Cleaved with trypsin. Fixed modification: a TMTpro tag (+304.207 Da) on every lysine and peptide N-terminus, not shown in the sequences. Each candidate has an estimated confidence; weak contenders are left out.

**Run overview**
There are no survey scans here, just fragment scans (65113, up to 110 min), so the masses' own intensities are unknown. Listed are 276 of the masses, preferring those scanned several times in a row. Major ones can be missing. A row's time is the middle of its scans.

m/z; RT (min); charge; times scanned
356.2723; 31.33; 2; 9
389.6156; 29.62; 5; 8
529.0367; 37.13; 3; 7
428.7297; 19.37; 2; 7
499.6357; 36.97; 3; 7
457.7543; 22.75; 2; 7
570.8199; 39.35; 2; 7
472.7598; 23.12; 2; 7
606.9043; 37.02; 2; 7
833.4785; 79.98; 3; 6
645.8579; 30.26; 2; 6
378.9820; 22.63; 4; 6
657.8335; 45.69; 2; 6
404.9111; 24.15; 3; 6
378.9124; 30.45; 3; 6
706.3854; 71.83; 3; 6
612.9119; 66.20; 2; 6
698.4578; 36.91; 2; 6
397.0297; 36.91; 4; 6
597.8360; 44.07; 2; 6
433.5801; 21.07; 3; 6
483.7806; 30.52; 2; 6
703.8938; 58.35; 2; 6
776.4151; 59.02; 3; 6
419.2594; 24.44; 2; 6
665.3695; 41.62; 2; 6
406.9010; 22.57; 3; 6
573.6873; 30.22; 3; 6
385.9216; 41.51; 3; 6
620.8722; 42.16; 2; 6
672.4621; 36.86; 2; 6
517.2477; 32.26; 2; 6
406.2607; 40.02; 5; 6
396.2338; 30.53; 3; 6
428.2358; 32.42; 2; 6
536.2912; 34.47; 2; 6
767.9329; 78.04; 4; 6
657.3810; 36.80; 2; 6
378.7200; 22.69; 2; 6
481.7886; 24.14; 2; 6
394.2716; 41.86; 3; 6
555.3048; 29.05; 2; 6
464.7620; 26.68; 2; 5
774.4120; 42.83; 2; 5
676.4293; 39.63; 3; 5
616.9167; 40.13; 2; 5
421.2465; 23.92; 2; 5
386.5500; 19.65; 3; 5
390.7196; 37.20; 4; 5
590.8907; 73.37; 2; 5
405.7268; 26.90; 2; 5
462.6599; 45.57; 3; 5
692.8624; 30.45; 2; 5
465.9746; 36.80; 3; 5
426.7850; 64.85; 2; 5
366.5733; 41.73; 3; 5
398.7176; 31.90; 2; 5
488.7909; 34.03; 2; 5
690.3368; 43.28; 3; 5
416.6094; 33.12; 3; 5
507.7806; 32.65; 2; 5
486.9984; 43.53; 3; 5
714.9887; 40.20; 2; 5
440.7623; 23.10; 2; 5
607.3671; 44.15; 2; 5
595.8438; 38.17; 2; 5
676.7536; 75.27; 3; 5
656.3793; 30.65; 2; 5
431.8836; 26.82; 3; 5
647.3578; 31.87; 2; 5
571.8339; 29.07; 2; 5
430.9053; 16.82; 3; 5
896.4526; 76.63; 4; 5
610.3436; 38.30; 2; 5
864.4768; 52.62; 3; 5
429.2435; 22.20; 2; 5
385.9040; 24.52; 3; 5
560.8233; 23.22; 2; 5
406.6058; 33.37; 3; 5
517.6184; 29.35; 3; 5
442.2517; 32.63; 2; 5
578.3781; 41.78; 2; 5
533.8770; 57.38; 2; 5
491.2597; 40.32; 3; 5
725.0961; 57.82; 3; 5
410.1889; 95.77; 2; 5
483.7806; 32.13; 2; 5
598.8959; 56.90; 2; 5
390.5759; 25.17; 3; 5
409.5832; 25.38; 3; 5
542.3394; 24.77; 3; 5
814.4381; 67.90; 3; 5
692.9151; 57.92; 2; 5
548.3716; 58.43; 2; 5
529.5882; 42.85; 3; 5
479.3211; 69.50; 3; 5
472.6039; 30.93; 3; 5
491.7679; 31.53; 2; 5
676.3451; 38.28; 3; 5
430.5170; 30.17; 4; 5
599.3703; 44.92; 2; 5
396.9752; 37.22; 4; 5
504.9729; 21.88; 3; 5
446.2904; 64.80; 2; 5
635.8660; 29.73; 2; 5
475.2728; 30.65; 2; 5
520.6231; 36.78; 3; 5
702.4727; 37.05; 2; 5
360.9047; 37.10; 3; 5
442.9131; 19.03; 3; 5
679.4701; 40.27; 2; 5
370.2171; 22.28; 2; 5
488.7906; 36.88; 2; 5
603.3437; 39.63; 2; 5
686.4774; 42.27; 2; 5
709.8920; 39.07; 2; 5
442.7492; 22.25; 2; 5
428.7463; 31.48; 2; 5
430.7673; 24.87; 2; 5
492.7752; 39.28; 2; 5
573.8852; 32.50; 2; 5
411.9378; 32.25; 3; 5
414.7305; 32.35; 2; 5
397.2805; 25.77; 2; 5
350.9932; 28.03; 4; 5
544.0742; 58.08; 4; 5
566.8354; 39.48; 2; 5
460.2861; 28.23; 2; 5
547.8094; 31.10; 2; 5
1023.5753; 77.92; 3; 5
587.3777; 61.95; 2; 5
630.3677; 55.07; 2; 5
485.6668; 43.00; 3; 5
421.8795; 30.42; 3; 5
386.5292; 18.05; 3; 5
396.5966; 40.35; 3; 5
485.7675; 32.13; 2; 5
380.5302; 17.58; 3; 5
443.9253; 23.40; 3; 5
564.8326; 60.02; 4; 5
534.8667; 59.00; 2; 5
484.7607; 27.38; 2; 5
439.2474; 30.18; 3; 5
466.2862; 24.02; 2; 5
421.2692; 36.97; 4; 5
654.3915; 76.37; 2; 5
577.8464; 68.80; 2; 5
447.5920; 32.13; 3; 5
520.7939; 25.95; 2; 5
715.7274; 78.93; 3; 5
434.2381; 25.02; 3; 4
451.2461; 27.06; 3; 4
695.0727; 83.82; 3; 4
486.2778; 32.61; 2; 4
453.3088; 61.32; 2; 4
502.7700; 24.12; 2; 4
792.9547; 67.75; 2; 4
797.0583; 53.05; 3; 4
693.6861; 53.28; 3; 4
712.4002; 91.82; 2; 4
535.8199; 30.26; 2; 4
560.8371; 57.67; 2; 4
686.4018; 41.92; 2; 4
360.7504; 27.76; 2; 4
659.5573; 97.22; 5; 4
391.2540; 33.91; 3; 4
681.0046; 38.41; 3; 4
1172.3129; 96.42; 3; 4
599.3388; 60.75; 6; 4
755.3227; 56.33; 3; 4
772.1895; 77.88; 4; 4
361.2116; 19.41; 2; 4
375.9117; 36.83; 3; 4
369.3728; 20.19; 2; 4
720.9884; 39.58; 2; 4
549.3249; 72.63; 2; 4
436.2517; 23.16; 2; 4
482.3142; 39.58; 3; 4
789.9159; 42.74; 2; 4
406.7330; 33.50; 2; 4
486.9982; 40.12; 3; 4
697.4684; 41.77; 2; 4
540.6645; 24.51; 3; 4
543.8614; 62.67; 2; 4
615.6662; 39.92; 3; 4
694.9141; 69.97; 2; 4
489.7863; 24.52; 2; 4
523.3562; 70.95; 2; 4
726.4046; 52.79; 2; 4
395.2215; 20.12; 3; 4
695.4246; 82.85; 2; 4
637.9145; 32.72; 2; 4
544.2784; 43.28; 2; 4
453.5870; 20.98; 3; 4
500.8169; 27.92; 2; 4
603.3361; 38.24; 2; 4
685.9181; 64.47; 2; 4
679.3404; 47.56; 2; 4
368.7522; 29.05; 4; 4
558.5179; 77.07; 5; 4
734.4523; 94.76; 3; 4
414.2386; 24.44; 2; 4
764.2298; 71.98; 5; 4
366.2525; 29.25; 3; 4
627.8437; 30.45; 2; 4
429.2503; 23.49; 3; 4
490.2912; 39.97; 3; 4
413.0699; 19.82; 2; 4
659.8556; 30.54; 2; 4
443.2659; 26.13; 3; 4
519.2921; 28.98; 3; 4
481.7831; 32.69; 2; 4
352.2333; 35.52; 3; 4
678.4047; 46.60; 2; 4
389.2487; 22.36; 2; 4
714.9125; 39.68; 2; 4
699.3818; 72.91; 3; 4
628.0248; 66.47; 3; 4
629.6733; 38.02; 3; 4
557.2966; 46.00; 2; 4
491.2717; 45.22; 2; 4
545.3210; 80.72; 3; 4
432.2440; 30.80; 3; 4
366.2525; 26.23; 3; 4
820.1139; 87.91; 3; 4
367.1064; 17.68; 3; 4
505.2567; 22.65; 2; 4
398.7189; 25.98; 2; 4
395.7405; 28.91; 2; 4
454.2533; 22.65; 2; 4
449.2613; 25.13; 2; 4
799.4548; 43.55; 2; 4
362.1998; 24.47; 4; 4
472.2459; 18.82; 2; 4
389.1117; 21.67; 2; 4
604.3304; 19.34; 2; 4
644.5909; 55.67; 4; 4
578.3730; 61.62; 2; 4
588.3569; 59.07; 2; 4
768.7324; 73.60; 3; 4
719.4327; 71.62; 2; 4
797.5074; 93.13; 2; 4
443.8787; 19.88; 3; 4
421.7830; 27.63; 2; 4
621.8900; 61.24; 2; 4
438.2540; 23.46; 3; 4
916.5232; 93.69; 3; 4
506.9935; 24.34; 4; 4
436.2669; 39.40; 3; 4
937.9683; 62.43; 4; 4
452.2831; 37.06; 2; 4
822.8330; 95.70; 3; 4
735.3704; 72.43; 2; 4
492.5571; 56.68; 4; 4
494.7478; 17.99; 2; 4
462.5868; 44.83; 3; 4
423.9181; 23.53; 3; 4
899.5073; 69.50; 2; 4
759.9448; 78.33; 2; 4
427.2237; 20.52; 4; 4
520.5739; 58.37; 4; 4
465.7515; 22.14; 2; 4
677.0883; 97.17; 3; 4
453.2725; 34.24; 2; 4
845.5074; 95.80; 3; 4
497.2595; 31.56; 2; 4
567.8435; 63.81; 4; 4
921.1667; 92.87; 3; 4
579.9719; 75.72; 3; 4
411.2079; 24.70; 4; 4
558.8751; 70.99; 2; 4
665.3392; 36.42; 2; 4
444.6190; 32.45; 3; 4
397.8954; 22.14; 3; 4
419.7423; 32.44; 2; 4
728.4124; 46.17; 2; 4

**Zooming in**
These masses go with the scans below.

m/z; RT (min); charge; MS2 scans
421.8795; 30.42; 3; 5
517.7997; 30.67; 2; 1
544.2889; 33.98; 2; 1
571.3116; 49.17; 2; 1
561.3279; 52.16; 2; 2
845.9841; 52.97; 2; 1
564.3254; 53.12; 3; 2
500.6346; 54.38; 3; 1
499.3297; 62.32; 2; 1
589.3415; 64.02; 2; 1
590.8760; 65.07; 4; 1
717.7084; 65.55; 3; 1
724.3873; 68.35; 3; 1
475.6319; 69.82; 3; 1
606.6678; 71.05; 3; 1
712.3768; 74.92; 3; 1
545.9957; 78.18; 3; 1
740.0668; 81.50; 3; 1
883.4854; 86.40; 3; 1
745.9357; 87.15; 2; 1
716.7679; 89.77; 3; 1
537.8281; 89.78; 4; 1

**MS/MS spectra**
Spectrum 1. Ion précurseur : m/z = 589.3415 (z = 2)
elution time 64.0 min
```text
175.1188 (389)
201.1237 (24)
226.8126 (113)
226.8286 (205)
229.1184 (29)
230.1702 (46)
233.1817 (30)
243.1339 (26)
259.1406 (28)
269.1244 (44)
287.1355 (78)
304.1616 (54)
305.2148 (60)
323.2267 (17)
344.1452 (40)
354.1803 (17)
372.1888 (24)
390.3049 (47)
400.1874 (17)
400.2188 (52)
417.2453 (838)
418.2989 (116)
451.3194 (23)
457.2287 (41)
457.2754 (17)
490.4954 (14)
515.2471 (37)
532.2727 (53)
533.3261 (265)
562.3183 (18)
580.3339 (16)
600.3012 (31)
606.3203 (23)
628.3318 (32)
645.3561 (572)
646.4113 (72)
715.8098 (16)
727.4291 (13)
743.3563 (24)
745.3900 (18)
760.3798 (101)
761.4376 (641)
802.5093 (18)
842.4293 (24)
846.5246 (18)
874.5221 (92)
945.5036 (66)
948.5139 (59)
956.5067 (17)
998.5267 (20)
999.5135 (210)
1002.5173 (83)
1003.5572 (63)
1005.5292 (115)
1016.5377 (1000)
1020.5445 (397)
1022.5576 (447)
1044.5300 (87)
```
Peak labels:
175.1188,y1
304.1616,y2
417.2453,y3
532.2727,y4
645.3561,y5
760.3798,y6
418.2989,b1
533.3261,b2
646.4113,b3
761.4376,b4
874.5221,b5
1003.5572,b6
287.1355,y2-17
400.2188,y3-17
515.2471,y4-17
628.3318,y5-17
743.3563,y6-17
390.3049,a1
846.5246,a5
580.3339,p-18^2
201.1237,internal DI-28
229.1184,internal DI
243.1339,internal IE
344.1452,internal DID
457.2287,internal DIDI
305.2148,whole tag
Sequence: IDIDIER
Est. probability: 99%

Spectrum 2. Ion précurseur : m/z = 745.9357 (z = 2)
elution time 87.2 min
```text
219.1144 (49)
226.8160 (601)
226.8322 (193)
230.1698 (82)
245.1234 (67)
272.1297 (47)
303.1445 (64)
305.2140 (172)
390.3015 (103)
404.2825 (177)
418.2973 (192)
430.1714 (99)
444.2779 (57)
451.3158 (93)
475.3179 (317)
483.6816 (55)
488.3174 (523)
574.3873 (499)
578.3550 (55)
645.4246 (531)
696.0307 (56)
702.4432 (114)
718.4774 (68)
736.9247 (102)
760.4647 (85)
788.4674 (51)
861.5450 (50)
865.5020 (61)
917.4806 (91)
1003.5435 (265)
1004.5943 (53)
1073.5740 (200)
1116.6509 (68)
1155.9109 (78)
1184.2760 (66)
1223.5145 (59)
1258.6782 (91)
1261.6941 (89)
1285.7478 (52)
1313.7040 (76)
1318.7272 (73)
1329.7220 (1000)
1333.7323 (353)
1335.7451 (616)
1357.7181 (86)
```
Peak labels:
488.3174,y4
917.4806,y7
1073.5740,y9
418.2973,b1
475.3179,b2
574.3873,b3
760.4647,b4
1003.5435,b6
245.1234,y2-17
390.3015,a1
736.9247,p-18^2
430.1714,internal WQD
305.2140,whole tag
Sequence: LGVWQDILSR
Est. probability: 99%

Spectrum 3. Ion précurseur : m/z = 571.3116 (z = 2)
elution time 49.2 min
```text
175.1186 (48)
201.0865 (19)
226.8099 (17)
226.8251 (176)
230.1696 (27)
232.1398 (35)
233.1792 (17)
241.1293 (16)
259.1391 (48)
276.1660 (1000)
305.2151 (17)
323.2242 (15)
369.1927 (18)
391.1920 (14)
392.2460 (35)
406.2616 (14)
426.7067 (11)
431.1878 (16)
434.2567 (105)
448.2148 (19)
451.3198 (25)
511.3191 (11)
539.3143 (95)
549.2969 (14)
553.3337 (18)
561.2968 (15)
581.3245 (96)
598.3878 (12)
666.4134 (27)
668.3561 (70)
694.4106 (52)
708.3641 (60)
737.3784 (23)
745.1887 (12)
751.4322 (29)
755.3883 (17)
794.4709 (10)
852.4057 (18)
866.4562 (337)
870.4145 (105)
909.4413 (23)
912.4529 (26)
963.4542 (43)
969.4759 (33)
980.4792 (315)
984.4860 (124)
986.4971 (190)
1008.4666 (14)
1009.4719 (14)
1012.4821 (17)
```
Peak labels:
175.1186,y1
276.1660,y2
391.1920,y3
448.2148,y4
561.2968,y5
708.3641,y6
434.2567,b1
581.3245,b2
694.4106,b3
751.4322,b4
866.4562,b5
259.1391,y2-17
431.1878,y4-17
406.2616,a1
553.3337,a2
666.4134,a3
305.2151,whole tag
Sequence: EFIGDTR
Est. probability: 99%

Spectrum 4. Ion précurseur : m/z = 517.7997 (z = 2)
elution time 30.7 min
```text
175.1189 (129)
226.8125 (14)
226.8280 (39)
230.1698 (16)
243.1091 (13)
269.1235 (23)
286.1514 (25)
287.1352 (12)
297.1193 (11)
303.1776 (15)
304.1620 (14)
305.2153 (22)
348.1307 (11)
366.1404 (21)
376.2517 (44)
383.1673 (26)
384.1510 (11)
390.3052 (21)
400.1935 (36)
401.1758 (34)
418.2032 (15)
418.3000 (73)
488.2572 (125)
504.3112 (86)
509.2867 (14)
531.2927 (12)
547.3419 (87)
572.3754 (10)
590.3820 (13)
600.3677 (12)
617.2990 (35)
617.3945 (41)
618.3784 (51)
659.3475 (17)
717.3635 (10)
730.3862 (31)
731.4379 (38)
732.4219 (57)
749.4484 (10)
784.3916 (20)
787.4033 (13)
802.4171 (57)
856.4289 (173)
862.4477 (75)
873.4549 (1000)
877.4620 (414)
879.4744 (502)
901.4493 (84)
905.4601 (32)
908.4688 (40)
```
Peak labels:
175.1189,y1
303.1776,y2
488.2572,y5
617.2990,y6
418.3000,b1
547.3419,b2
618.3784,b3
732.4219,b5
286.1514,y2-17
400.1935,y4-17
600.3677,b3-18
390.3052,a1
590.3820,a3
509.2867,p-17^2
305.2153,whole tag
Sequence: IEAGGQR
Est. probability: 30%
Other possibilities: IEAGQGR - 15%
These differ by one swap of neighbours.

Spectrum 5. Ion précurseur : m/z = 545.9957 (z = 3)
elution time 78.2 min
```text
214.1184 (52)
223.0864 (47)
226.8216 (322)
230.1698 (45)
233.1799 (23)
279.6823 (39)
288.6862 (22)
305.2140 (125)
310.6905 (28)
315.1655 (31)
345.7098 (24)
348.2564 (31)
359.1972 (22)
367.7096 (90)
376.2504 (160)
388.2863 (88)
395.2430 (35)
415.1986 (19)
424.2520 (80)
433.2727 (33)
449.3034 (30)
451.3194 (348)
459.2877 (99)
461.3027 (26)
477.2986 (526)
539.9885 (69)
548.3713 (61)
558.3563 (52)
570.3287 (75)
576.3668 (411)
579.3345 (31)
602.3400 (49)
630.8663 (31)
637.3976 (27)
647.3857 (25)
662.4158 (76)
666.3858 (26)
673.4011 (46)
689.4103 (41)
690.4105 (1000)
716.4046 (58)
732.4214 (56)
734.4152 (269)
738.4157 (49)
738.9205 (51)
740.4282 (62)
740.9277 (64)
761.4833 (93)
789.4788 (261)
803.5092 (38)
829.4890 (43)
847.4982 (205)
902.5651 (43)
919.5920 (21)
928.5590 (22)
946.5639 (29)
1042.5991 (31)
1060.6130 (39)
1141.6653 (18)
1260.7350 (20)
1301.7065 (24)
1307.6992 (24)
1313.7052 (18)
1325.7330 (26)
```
Peak labels:
451.3194,y1
637.3976,y2
734.4152,y3
367.7096,y3^2
847.4982,y4
424.2520,y4^2
946.5639,y5
1060.6130,y6
1260.7350,y8
630.8663,y8^2
376.2504,b1
477.2986,b2
576.3668,b3
690.4105,b4
789.4788,b5
902.5651,b6
310.6905,y2-17^2
716.4046,y3-18
359.1972,y3-17^2
829.4890,y4-18
459.2877,b2-18
558.3563,b3-18
348.2564,a1
449.3034,a2
548.3713,a3
662.4158,a4
761.4833,a5
539.9885,p-18^3
214.1184,internal VN
315.1655,internal TVN
305.2140,whole tag
Sequence: ATVNVLN[Ammonia-loss]WK
Est. probability: 90%

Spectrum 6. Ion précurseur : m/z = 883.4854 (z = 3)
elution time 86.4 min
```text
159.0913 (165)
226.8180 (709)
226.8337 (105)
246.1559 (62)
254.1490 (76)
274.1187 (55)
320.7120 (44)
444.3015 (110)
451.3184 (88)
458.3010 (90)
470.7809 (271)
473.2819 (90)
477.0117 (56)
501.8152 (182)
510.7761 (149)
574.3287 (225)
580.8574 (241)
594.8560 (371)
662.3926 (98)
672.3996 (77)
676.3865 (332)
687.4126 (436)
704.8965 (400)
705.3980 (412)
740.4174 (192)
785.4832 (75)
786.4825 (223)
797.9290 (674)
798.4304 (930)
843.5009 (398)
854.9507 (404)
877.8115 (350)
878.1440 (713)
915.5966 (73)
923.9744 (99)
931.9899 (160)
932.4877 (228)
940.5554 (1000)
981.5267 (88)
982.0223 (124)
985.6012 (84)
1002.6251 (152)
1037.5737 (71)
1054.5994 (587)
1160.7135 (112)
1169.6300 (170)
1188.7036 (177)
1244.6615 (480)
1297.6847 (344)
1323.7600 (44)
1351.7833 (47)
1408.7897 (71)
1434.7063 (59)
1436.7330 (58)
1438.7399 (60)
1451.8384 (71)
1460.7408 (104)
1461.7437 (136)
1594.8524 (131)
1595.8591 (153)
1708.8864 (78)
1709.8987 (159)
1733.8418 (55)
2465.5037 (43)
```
Peak labels:
246.1559,y2
473.2819,y4
574.3287,y5
687.4126,y6
786.4825,y7
843.5009,y8
940.5554,y9
470.7809,y9^2
1054.5994,y10
1169.6300,y11
1297.6847,y13
1460.7408,y14
923.9744,y17^2
915.5966,b5
458.3010,b5^2
1002.6251,b6
501.8152,b6^2
1188.7036,b7
594.8560,b7^2
676.3865,b8^2
1408.7897,b9
704.8965,b9^2
740.4174,b10^2
1594.8524,b11
797.9290,b11^2
1708.8864,b12
854.9507,b12^2
931.9899,b14^2
981.5267,b15^2
1037.5737,y10-17
672.3996,b3-17
785.4832,b4-17
985.6012,b6-17
1160.7135,a7
877.8115,p-17^3
254.1490,internal PGV
274.1187,internal SW
159.0913,immonium W
705.3980,b9^2 isotope
798.4304,b11^2 isotope
878.1440,p-17^3 isotope
932.4877,b14^2 isotope
982.0223,b15^2 isotope
1461.7437,y14 isotope
1595.8591,b11 isotope
1709.8987,b12 isotope
Sequence: VREILSWYGADNPGVLTNLAR
Est. probability: 99%

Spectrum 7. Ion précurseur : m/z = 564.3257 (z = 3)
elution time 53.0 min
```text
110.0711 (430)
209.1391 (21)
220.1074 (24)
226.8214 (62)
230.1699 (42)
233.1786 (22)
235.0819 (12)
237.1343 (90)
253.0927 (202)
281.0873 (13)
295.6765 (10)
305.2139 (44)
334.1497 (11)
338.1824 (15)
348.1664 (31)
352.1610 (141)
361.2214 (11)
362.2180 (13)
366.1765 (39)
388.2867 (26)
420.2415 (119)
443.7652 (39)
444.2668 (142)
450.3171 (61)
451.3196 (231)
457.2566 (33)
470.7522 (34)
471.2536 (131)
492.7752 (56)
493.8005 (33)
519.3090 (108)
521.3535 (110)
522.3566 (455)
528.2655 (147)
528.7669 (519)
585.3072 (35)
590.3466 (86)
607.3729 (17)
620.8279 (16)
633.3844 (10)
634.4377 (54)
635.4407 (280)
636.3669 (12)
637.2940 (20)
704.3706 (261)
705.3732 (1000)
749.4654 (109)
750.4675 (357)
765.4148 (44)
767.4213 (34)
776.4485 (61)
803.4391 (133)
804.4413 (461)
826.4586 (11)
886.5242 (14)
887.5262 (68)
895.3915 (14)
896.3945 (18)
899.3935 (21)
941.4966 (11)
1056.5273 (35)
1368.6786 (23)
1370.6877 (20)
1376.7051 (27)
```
Peak labels:
451.3196,y1
522.3566,y2
635.4407,y3
750.4675,y4
887.5262,y5
444.2668,y5^2
493.8005,y6^2
636.3669,y9^2
420.2415,b1
519.3090,b2
590.3466,b3
705.3732,b4
804.4413,b5
941.4966,b6
471.2536,b6^2
1056.5273,b7
528.7669,b7^2
585.3072,b8^2
620.8279,b9^2
776.4485,a5
209.1391,internal VH-28
237.1343,internal VH
253.0927,internal HD
352.1610,internal DVH
366.1765,internal HDI
110.0711,immonium H
305.2139,whole tag
Sequence: DVADVHDIAK
Est. probability: 99%

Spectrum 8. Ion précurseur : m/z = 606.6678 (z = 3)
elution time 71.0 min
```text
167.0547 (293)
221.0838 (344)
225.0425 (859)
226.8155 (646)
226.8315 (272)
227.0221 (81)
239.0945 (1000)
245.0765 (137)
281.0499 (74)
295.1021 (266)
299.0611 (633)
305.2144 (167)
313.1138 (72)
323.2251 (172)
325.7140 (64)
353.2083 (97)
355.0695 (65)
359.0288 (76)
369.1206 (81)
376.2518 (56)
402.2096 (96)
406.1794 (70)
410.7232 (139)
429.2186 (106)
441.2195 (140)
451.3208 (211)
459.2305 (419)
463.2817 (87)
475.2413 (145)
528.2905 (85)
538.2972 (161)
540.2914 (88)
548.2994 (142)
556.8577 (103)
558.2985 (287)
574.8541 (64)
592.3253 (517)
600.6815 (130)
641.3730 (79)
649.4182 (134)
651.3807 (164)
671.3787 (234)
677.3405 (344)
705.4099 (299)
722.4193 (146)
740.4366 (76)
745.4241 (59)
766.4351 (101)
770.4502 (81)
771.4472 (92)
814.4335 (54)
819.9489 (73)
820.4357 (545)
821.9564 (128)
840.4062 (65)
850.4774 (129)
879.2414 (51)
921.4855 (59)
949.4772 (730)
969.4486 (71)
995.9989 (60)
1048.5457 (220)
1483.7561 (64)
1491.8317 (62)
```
Peak labels:
402.2096,y4
459.2305,y5
558.2985,y6
671.3787,y7
770.4502,y8
376.2518,b1
463.2817,b2
592.3253,b3
705.4099,b4
820.4357,b5
949.4772,b6
1048.5457,b7
441.2195,y5-18
540.2914,y6-18
921.4855,a6
305.2144,whole tag
Sequence: ASEIDEVVLVGGST[Dehydrated]R
Est. probability: 50%
Other possibilities: ASEIDEVVLVGGS[Dehydrated]TR - 35%
Localization is not certain.

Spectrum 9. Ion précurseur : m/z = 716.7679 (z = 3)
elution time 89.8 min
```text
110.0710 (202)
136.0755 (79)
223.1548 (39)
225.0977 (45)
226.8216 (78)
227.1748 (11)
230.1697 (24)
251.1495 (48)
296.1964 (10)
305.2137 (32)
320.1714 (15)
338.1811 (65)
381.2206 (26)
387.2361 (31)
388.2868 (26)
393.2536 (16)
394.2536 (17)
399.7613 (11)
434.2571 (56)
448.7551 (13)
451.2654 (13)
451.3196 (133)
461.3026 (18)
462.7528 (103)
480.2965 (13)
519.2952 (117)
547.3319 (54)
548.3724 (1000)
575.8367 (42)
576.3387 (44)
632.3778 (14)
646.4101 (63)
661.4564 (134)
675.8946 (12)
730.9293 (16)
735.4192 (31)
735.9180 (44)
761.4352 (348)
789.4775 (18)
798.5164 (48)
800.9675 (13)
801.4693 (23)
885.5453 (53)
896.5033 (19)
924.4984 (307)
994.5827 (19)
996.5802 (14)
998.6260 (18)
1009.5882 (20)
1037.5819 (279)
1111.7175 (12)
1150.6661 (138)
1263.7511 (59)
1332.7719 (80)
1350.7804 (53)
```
Peak labels:
451.3196,y1
548.3724,y2
661.4564,y3
798.5164,y4
399.7613,y4^2
885.5453,y5
998.6260,y6
1111.7175,y7
434.2571,b1
646.4101,b3
761.4352,b4
924.4984,b5
1037.5819,b6
1150.6661,b7
1263.7511,b8
1350.7804,b9
800.9675,b11^2
1332.7719,b9-18
735.4192,b10-18^2
896.5033,a5
1009.5882,a6
223.1548,internal HL-28
225.0977,internal SH
227.1748,internal LL
251.1495,internal HL
320.1714,internal LSH-18
338.1811,internal LSH
451.2654,internal LLSH
110.0710,immonium H
136.0755,immonium Y
305.2137,whole tag
735.9180,b10-18^2 isotope
801.4693,b11^2 isotope
Sequence: EIVDYLLLSHLPK
Est. probability: 99%

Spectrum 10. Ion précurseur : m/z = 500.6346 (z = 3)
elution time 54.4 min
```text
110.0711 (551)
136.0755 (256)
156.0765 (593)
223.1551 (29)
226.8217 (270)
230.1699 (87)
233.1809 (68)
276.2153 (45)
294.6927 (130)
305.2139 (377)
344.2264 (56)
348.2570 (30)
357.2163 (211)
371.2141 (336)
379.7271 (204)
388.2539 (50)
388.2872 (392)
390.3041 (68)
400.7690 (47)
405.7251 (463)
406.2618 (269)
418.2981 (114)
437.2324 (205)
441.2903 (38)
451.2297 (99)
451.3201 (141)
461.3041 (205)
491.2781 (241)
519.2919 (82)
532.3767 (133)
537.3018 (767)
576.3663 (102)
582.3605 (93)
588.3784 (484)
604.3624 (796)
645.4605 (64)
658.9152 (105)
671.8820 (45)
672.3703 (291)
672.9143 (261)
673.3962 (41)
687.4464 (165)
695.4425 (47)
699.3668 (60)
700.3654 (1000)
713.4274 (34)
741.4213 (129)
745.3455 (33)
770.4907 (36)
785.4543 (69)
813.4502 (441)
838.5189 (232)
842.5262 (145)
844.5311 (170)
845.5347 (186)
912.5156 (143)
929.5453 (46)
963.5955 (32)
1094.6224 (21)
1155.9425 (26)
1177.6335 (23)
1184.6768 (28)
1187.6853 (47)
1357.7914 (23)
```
Peak labels:
156.0765,y1
588.3784,y2
294.6927,y2^2
687.4464,y3
344.2264,y3^2
400.7690,y4^2
963.5955,y5
406.2618,b1
537.3018,b2
700.3654,b3
813.4502,b4
912.5156,b5
672.9143,b6^2
519.2919,b2-18
672.3703,a3
785.4543,a4
532.3767,internal VK
645.4605,internal IVK
110.0711,immonium H
136.0755,immonium Y
305.2139,whole tag
Sequence: TMYIVKH
Est. probability: 99%

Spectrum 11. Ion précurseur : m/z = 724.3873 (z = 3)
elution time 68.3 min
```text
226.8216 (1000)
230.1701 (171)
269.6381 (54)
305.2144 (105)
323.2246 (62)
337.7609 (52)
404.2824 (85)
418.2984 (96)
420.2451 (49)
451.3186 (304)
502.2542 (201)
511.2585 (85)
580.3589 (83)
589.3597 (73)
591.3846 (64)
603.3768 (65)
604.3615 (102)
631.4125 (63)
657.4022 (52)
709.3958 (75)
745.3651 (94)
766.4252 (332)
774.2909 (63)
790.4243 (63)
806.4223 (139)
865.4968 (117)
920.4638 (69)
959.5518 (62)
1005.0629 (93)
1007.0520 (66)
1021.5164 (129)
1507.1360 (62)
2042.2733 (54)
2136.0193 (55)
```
Peak labels:
451.3186,y1
580.3589,y2
709.3958,y3
766.4252,y4
865.4968,y5
418.2984,b1
604.3615,b3
806.4223,b5
920.4638,b6
1021.5164,b7
305.2144,whole tag
Sequence: IDASDNTVWVGEEK
Est. probability: 99%

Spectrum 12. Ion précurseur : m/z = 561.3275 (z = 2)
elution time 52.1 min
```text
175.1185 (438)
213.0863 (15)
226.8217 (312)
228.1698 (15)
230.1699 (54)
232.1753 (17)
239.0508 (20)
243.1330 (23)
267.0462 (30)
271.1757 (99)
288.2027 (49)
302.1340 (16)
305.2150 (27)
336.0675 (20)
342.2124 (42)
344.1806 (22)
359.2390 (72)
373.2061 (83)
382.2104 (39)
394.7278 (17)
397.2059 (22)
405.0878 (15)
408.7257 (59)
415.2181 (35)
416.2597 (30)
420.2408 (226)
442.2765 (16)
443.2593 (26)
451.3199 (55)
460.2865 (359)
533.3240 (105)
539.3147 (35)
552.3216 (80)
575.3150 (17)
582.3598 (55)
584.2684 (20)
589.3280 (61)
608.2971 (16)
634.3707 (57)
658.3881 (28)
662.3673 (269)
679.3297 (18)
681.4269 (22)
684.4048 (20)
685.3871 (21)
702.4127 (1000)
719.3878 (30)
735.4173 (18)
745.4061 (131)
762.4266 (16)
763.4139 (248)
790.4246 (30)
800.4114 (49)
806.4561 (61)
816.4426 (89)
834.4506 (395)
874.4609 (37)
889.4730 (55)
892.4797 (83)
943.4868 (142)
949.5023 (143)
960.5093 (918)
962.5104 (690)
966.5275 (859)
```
Peak labels:
175.1185,y1
288.2027,y2
359.2390,y3
460.2865,y4
589.3280,y5
702.4127,y6
420.2408,b1
533.3240,b2
662.3673,b3
763.4139,b4
834.4506,b5
271.1757,y2-17
342.2124,y3-17
442.2765,y4-18
443.2593,y4-17
684.4048,y6-18
685.3871,y6-17
745.4061,b4-18
816.4426,b5-18
634.3707,a3
735.4173,a4
806.4561,a5
552.3216,p-18^2
243.1330,internal LE
302.1340,internal ETA
344.1806,internal LET
415.2181,internal LETA
305.2150,whole tag
Sequence: DLETAIR
Est. probability: 95%

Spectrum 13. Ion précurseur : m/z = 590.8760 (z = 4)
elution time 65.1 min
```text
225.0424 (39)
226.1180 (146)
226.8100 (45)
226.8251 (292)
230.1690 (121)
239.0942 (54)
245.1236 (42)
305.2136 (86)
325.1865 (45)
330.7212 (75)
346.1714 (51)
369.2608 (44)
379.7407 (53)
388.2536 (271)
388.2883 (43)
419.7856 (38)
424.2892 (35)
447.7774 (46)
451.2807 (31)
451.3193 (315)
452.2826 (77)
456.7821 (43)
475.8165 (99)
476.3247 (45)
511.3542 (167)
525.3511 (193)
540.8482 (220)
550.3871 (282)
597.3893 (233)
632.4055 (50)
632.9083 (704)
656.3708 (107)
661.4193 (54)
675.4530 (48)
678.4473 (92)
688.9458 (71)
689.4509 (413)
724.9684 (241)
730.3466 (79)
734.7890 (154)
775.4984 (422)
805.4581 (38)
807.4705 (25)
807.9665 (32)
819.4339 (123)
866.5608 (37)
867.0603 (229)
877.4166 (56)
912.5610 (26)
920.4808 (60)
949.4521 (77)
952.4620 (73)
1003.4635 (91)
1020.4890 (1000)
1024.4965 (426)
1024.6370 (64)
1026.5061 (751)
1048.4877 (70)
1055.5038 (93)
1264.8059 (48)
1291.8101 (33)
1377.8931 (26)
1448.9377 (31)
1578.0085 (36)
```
Peak labels:
451.3193,y1
550.3871,y2
678.4473,y3
775.4984,y4
388.2536,y4^2
912.5610,y5
456.7821,y5^2
369.2608,b1^2
419.7856,b2^2
476.3247,b3^2
540.8482,b4^2
597.3893,b5^2
1264.8059,b6
632.9083,b6^2
1377.8931,b7
689.4509,b7^2
1448.9377,b8
724.9684,b8^2
661.4193,y3-17
379.7407,y4-17^2
325.1865,internal PQV
305.2136,whole tag
Sequence: KTIEIALAHPQVK
Est. probability: 99%
Likely co-fragmented peptide: FFGYTSR, charge 2, m/z 591.32; its peaks: b3 656.3708, y6 730.3466, b4 819.4339, b5 920.4808

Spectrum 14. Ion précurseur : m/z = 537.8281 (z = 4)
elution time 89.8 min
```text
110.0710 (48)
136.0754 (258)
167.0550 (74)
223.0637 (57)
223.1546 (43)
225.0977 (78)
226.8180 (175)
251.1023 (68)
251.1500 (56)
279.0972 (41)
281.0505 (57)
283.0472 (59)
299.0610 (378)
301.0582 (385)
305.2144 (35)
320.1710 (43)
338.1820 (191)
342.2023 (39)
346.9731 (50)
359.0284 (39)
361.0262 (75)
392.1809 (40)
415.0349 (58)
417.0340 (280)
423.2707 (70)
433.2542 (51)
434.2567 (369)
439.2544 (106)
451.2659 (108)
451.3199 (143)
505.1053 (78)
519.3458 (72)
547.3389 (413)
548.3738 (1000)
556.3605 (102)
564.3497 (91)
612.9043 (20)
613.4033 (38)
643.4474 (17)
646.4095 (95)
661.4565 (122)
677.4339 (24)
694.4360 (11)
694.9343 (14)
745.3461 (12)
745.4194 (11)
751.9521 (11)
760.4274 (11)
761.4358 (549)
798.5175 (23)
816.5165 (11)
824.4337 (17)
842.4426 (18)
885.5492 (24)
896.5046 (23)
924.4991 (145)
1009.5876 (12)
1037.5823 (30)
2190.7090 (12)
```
The same neutral mass as scan 9, in a different charge state and at about the same time. The peaks in common include scan 9's b4, b5, b6, y1, y2, y3, y4 and y5.
Peak labels:
451.3199,y1
548.3738,y2
661.4565,y3
798.5175,y4
885.5492,y5
556.3605,y7^2
612.9043,y8^2
694.4360,y9^2
751.9521,y10^2
434.2567,b1
547.3389,b2
646.4095,b3
761.4358,b4
924.4991,b5
1037.5823,b6
643.4474,y3-18
519.3458,a2
896.5046,a5
1009.5876,a6
223.1546,internal HL-28
225.0977,internal SH
251.1023,internal DY-28
251.1500,internal HL
279.0972,internal DY
320.1710,internal LSH-18
338.1820,internal LSH
392.1809,internal DYL
451.2659,internal LLSH
110.0710,immonium H
136.0754,immonium Y
305.2144,whole tag
694.9343,y9^2 isotope
Sequence: EIVDYLLLSHLPK
Est. probability: 99%

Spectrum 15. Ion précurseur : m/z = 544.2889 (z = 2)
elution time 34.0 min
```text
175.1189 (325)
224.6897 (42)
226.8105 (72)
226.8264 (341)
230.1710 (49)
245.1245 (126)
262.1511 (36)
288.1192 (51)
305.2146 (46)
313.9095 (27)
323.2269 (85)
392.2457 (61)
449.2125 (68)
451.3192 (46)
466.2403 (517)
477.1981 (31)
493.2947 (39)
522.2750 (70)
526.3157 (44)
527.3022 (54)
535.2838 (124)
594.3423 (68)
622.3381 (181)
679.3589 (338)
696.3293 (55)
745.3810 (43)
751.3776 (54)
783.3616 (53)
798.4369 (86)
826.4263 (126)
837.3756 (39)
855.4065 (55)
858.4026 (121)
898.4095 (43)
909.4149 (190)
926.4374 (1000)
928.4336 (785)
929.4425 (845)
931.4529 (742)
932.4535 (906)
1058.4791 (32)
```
Peak labels:
175.1189,y1
262.1511,y2
466.2403,y4
696.3293,y6
392.2457,b1
493.2947,b2
622.3381,b3
679.3589,b4
826.4263,b5
245.1245,y2-17
449.2125,y4-17
594.3423,a3
798.4369,a5
535.2838,p-18^2
288.1192,internal TEG
305.2146,whole tag
Sequence: STEGFSR
Est. probability: 99%

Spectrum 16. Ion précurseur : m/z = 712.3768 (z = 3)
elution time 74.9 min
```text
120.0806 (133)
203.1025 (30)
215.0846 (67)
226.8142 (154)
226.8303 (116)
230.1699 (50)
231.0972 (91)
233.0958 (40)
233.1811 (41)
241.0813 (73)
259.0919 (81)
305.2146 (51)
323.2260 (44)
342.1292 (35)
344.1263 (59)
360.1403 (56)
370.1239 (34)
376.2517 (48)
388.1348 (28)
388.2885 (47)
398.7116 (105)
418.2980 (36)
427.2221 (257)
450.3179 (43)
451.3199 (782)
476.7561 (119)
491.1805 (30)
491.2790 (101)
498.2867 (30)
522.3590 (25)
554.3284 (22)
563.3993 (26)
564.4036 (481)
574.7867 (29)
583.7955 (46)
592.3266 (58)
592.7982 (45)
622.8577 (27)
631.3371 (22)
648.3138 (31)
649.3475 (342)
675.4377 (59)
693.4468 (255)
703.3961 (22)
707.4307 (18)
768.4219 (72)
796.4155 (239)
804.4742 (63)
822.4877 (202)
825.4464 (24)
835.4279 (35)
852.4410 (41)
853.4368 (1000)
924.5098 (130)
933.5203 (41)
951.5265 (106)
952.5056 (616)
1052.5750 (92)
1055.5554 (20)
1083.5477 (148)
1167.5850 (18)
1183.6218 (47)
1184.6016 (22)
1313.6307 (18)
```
Peak labels:
451.3199,y1
564.4036,y2
693.4468,y3
822.4877,y4
951.5265,y5
1052.5750,y6
1183.6218,y7
376.2517,b1
491.2790,b2
592.3266,b3
649.3475,b4
796.4155,b5
853.4368,b6
952.5056,b7
1083.5477,b8
1184.6016,b9
1313.6307,b10
675.4377,y3-18
804.4742,y4-18
933.5203,y5-18
583.7955,y7-17^2
631.3371,b4-18
835.4279,b6-18
768.4219,a5
825.4464,a6
924.5098,a7
1055.5554,a8
203.1025,internal TE-28
215.0846,internal MT-18
231.0972,internal TE
233.0958,internal MT
241.0813,internal EE-18
259.0919,internal EE
342.1292,internal TEE-18
360.1403,internal TEE
370.1239,internal EEE-18
388.1348,internal EEE
491.1805,internal MTEE
120.0806,immonium F
305.2146,whole tag
Sequence: ADTGFGVMTEEELK
Est. probability: 99%

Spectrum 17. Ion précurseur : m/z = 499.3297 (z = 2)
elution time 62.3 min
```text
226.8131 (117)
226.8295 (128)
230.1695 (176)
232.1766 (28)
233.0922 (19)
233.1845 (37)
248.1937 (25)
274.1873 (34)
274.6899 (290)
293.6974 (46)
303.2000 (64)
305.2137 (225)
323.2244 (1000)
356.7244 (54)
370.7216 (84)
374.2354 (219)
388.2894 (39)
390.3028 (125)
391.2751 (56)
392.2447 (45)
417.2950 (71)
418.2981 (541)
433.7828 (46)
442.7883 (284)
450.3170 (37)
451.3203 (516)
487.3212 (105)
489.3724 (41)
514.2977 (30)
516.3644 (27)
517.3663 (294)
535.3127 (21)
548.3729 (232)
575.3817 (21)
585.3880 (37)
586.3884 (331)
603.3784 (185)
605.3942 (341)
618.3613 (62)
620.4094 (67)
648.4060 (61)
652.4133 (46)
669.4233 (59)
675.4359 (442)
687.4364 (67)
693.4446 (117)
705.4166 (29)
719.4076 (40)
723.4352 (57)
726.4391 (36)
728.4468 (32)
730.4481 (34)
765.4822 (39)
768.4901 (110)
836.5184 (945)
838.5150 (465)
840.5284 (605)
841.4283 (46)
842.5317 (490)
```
Peak labels: -
Sequence: no peptide assigned

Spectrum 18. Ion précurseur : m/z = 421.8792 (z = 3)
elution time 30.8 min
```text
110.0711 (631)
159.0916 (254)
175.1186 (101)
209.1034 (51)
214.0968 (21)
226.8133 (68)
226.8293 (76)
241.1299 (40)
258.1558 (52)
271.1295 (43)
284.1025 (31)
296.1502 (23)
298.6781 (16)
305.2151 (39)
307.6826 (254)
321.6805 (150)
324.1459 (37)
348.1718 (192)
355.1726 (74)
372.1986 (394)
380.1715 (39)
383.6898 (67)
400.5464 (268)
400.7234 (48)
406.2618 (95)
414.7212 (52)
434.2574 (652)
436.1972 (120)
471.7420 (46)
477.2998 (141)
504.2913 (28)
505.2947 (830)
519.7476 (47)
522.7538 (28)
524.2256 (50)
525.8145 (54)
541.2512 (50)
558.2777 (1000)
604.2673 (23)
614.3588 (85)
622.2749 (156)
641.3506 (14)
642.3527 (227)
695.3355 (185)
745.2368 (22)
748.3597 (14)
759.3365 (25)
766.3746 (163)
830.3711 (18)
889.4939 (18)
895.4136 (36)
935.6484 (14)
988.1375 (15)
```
Peak labels:
175.1186,y1
436.1972,y3
622.2749,y4
759.3365,y5
380.1715,y5^2
830.3711,y6
434.2574,b1
505.2947,b2
642.3527,b3
321.6805,b3^2
414.7212,b4^2
471.7420,b5^2
258.1558,y2-64
372.1986,y3-64
558.2777,y4-64
604.2673,y4-18
695.3355,y5-64
348.1718,y5-64^2
766.3746,y6-64
406.2618,a1
477.2998,a2
614.3588,a3
400.5464,p-64^3
209.1034,internal AH
296.1502,internal HW-28
324.1459,internal HW
110.0711,immonium H
159.0916,immonium W
305.2151,whole tag
Sequence: Q[Deamidated]AHWNM[Oxidation]R
Est. probability: 99%

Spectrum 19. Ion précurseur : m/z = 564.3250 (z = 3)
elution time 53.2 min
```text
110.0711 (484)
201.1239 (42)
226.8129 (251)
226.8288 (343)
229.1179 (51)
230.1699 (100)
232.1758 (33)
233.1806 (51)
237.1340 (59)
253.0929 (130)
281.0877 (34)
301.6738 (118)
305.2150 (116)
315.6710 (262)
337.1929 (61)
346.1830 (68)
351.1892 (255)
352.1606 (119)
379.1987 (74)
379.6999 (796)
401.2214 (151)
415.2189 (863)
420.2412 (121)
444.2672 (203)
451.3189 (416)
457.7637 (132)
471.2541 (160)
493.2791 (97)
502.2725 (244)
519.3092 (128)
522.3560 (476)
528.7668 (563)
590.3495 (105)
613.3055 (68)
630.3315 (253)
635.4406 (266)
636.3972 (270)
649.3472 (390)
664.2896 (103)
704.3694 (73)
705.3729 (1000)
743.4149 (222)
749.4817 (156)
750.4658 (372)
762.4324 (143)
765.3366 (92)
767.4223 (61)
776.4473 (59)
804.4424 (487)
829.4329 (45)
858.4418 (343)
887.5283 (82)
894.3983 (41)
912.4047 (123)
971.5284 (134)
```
The same precursor as scan 7 and at about the same time. Shared peaks include that scan's b6^2, b7^2, y1, y2, y3, y4, y5 and y5^2.
Peak labels:
451.3189,y1
522.3560,y2
635.4406,y3
750.4658,y4
887.5283,y5
444.2672,y5^2
420.2412,b1
519.3092,b2
590.3495,b3
705.3729,b4
804.4424,b5
471.2541,b6^2
528.7668,b7^2
776.4473,a5
201.1239,internal DI-28
229.1179,internal DI
237.1340,internal VH
253.0929,internal HD
352.1606,internal DVH
110.0711,immonium H
305.2150,whole tag
Sequence: DVADVHDIAK
Est. probability: 99%

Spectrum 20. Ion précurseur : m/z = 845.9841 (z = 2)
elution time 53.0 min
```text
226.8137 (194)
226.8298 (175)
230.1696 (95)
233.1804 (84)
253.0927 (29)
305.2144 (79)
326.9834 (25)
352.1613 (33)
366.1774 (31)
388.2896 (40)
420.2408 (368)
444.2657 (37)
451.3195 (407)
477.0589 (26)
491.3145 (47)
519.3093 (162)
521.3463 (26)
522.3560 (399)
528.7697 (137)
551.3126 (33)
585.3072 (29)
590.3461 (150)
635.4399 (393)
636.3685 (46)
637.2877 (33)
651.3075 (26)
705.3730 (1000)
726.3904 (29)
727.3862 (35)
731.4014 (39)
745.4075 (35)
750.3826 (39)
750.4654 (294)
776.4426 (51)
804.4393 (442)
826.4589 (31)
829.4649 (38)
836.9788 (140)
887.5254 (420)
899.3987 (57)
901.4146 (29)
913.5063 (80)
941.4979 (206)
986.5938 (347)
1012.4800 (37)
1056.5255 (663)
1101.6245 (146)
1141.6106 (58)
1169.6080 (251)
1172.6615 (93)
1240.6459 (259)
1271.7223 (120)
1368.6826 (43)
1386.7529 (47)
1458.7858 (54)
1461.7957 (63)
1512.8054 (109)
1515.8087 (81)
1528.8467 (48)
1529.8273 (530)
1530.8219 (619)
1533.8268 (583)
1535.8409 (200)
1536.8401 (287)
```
The same neutral mass as scan 19, in a different charge state and at about the same time. Recurring here: that scan's b5, b7^2, y1, y2, y3, y4, y5 and y5^2.
Peak labels:
451.3195,y1
522.3560,y2
635.4399,y3
750.4654,y4
887.5254,y5
444.2657,y5^2
986.5938,y6
1101.6245,y7
551.3126,y7^2
1172.6615,y8
1271.7223,y9
636.3685,y9^2
420.2408,b1
519.3093,b2
590.3461,b3
705.3730,b4
804.4393,b5
941.4979,b6
1056.5255,b7
528.7697,b7^2
1169.6080,b8
585.3072,b8^2
1240.6459,b9
491.3145,a2
776.4426,a5
913.5063,a6
1141.6106,a8
836.9788,p-18^2
253.0927,internal HD
352.1613,internal DVH
366.1774,internal HDI
305.2144,whole tag
Sequence: DVADVHDIAK
Est. probability: 99%

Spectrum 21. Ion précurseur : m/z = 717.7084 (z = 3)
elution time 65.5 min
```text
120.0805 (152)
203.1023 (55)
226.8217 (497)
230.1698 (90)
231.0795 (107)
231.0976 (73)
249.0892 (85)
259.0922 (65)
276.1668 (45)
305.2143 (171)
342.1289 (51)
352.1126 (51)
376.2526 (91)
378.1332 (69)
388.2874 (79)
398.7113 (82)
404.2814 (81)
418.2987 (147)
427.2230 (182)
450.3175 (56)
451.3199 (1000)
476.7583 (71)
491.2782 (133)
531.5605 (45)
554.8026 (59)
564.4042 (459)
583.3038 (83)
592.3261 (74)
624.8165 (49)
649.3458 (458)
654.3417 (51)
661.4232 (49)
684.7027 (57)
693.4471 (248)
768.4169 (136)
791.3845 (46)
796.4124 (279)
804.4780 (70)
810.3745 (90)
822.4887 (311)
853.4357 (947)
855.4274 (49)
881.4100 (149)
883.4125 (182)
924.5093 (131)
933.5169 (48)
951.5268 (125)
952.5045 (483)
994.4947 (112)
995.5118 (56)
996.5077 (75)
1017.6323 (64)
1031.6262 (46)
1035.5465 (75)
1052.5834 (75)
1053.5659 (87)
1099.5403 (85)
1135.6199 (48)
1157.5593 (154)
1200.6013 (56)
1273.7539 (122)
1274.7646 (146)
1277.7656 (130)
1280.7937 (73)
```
Compared with scan 16, this peptide measures about 15.99 Da heavier. Recurring here: that scan's b6, b7, y1, y2, y3, y4, y5 and y6. Shifted by that mass: that scan's b8 to 1099.5403.
Peak labels:
451.3199,y1
564.4042,y2
693.4471,y3
822.4887,y4
951.5268,y5
1052.5834,y6
376.2526,b1
491.2782,b2
592.3261,b3
649.3458,b4
796.4124,b5
853.4357,b6
952.5045,b7
1099.5403,b8
804.4780,y4-18
933.5169,y5-18
1035.5465,y6-17
1135.6199,y7-64
768.4169,a5
924.5093,a7
203.1023,internal TE-28
231.0795,internal M[Oxidation]T-18
231.0976,internal TE
249.0892,internal M[Oxidation]T
259.0922,internal EE
378.1332,internal M[Oxidation]TE
120.0805,immonium F
305.2143,whole tag
Sequence: ADTGFGVM[Oxidation]TEEELK
Est. probability: 99%

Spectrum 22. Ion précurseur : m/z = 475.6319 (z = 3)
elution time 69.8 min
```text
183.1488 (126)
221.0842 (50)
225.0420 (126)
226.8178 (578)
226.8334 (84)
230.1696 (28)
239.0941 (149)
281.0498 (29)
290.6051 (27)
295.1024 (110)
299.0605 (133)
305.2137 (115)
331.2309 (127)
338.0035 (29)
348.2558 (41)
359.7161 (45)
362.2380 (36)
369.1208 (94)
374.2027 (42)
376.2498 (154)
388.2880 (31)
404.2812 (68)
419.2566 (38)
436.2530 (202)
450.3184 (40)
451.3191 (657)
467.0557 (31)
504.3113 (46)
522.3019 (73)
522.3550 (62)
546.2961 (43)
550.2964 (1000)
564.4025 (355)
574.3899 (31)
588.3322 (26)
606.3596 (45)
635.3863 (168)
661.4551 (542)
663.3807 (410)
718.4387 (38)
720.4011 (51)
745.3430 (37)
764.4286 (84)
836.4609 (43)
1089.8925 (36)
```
Peak labels:
451.3191,y1
564.4025,y2
661.4551,y3
331.2309,y3^2
436.2530,b1
550.2964,b2
663.3807,b3
764.4286,b4
522.3019,a2
635.3863,a3
305.2137,whole tag
Sequence: MNLTPLK
Est. probability: 98%

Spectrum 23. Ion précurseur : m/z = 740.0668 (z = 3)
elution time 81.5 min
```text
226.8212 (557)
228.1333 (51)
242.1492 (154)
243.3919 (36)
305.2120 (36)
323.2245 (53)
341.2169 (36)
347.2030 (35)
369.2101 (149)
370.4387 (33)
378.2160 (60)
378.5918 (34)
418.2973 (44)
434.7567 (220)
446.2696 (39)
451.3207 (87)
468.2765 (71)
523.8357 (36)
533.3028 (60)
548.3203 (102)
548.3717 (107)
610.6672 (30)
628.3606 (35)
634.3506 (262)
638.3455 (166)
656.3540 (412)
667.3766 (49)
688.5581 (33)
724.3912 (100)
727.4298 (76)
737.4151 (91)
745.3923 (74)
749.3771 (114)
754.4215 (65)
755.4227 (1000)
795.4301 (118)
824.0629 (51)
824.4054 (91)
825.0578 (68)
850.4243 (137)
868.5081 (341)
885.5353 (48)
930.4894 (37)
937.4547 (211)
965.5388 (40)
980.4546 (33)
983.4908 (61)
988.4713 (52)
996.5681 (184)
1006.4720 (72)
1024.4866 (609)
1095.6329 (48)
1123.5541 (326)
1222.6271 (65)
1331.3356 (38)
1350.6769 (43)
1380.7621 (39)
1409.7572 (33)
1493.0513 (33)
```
Peak labels:
347.2030,y3
446.2696,y4
533.3028,y5
634.3506,y6
749.3771,y7
850.4243,y8
937.4547,y9
1024.4866,y10
1123.5541,y11
1222.6271,y12
1350.6769,y13
468.2765,b1
656.3540,b3
755.4227,b4
868.5081,b5
996.5681,b6
1095.6329,b7
1006.4720,y10-18
638.3455,b3-18
737.4151,b4-18
628.3606,a3
727.4298,a4
228.1333,internal QV
242.1492,internal LQ
341.2169,internal VLQ
305.2120,whole tag
Sequence: YSTVLQVVSSTDTSVTAR
Est. probability: 99%

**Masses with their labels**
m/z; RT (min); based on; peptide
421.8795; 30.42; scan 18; Q[Deamidated]AHWNM[Oxidation]R
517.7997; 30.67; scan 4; IEAGGQR (only a guess)
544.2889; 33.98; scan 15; STEGFSR
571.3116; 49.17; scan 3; EFIGDTR
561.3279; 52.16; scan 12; DLETAIR
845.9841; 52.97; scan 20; DVADVHDIAK
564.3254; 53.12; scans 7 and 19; DVADVHDIAK
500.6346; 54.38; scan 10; TMYIVKH
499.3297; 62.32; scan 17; no label
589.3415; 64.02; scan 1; IDIDIER
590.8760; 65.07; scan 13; KTIEIALAHPQVK
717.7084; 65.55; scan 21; ADTGFGVM[Oxidation]TEEELK
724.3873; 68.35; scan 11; IDASDNTVWVGEEK
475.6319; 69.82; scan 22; MNLTPLK
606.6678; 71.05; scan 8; ASEIDEVVLVGGST[Dehydrated]R (site uncertain)
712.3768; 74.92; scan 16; ADTGFGVMTEEELK
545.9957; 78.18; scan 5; ATVNVLN[Ammonia-loss]WK
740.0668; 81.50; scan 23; YSTVLQVVSSTDTSVTAR
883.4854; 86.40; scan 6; VREILSWYGADNPGVLTNLAR
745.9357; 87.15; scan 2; LGVWQDILSR
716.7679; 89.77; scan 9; EIVDYLLLSHLPK
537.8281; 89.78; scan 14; EIVDYLLLSHLPK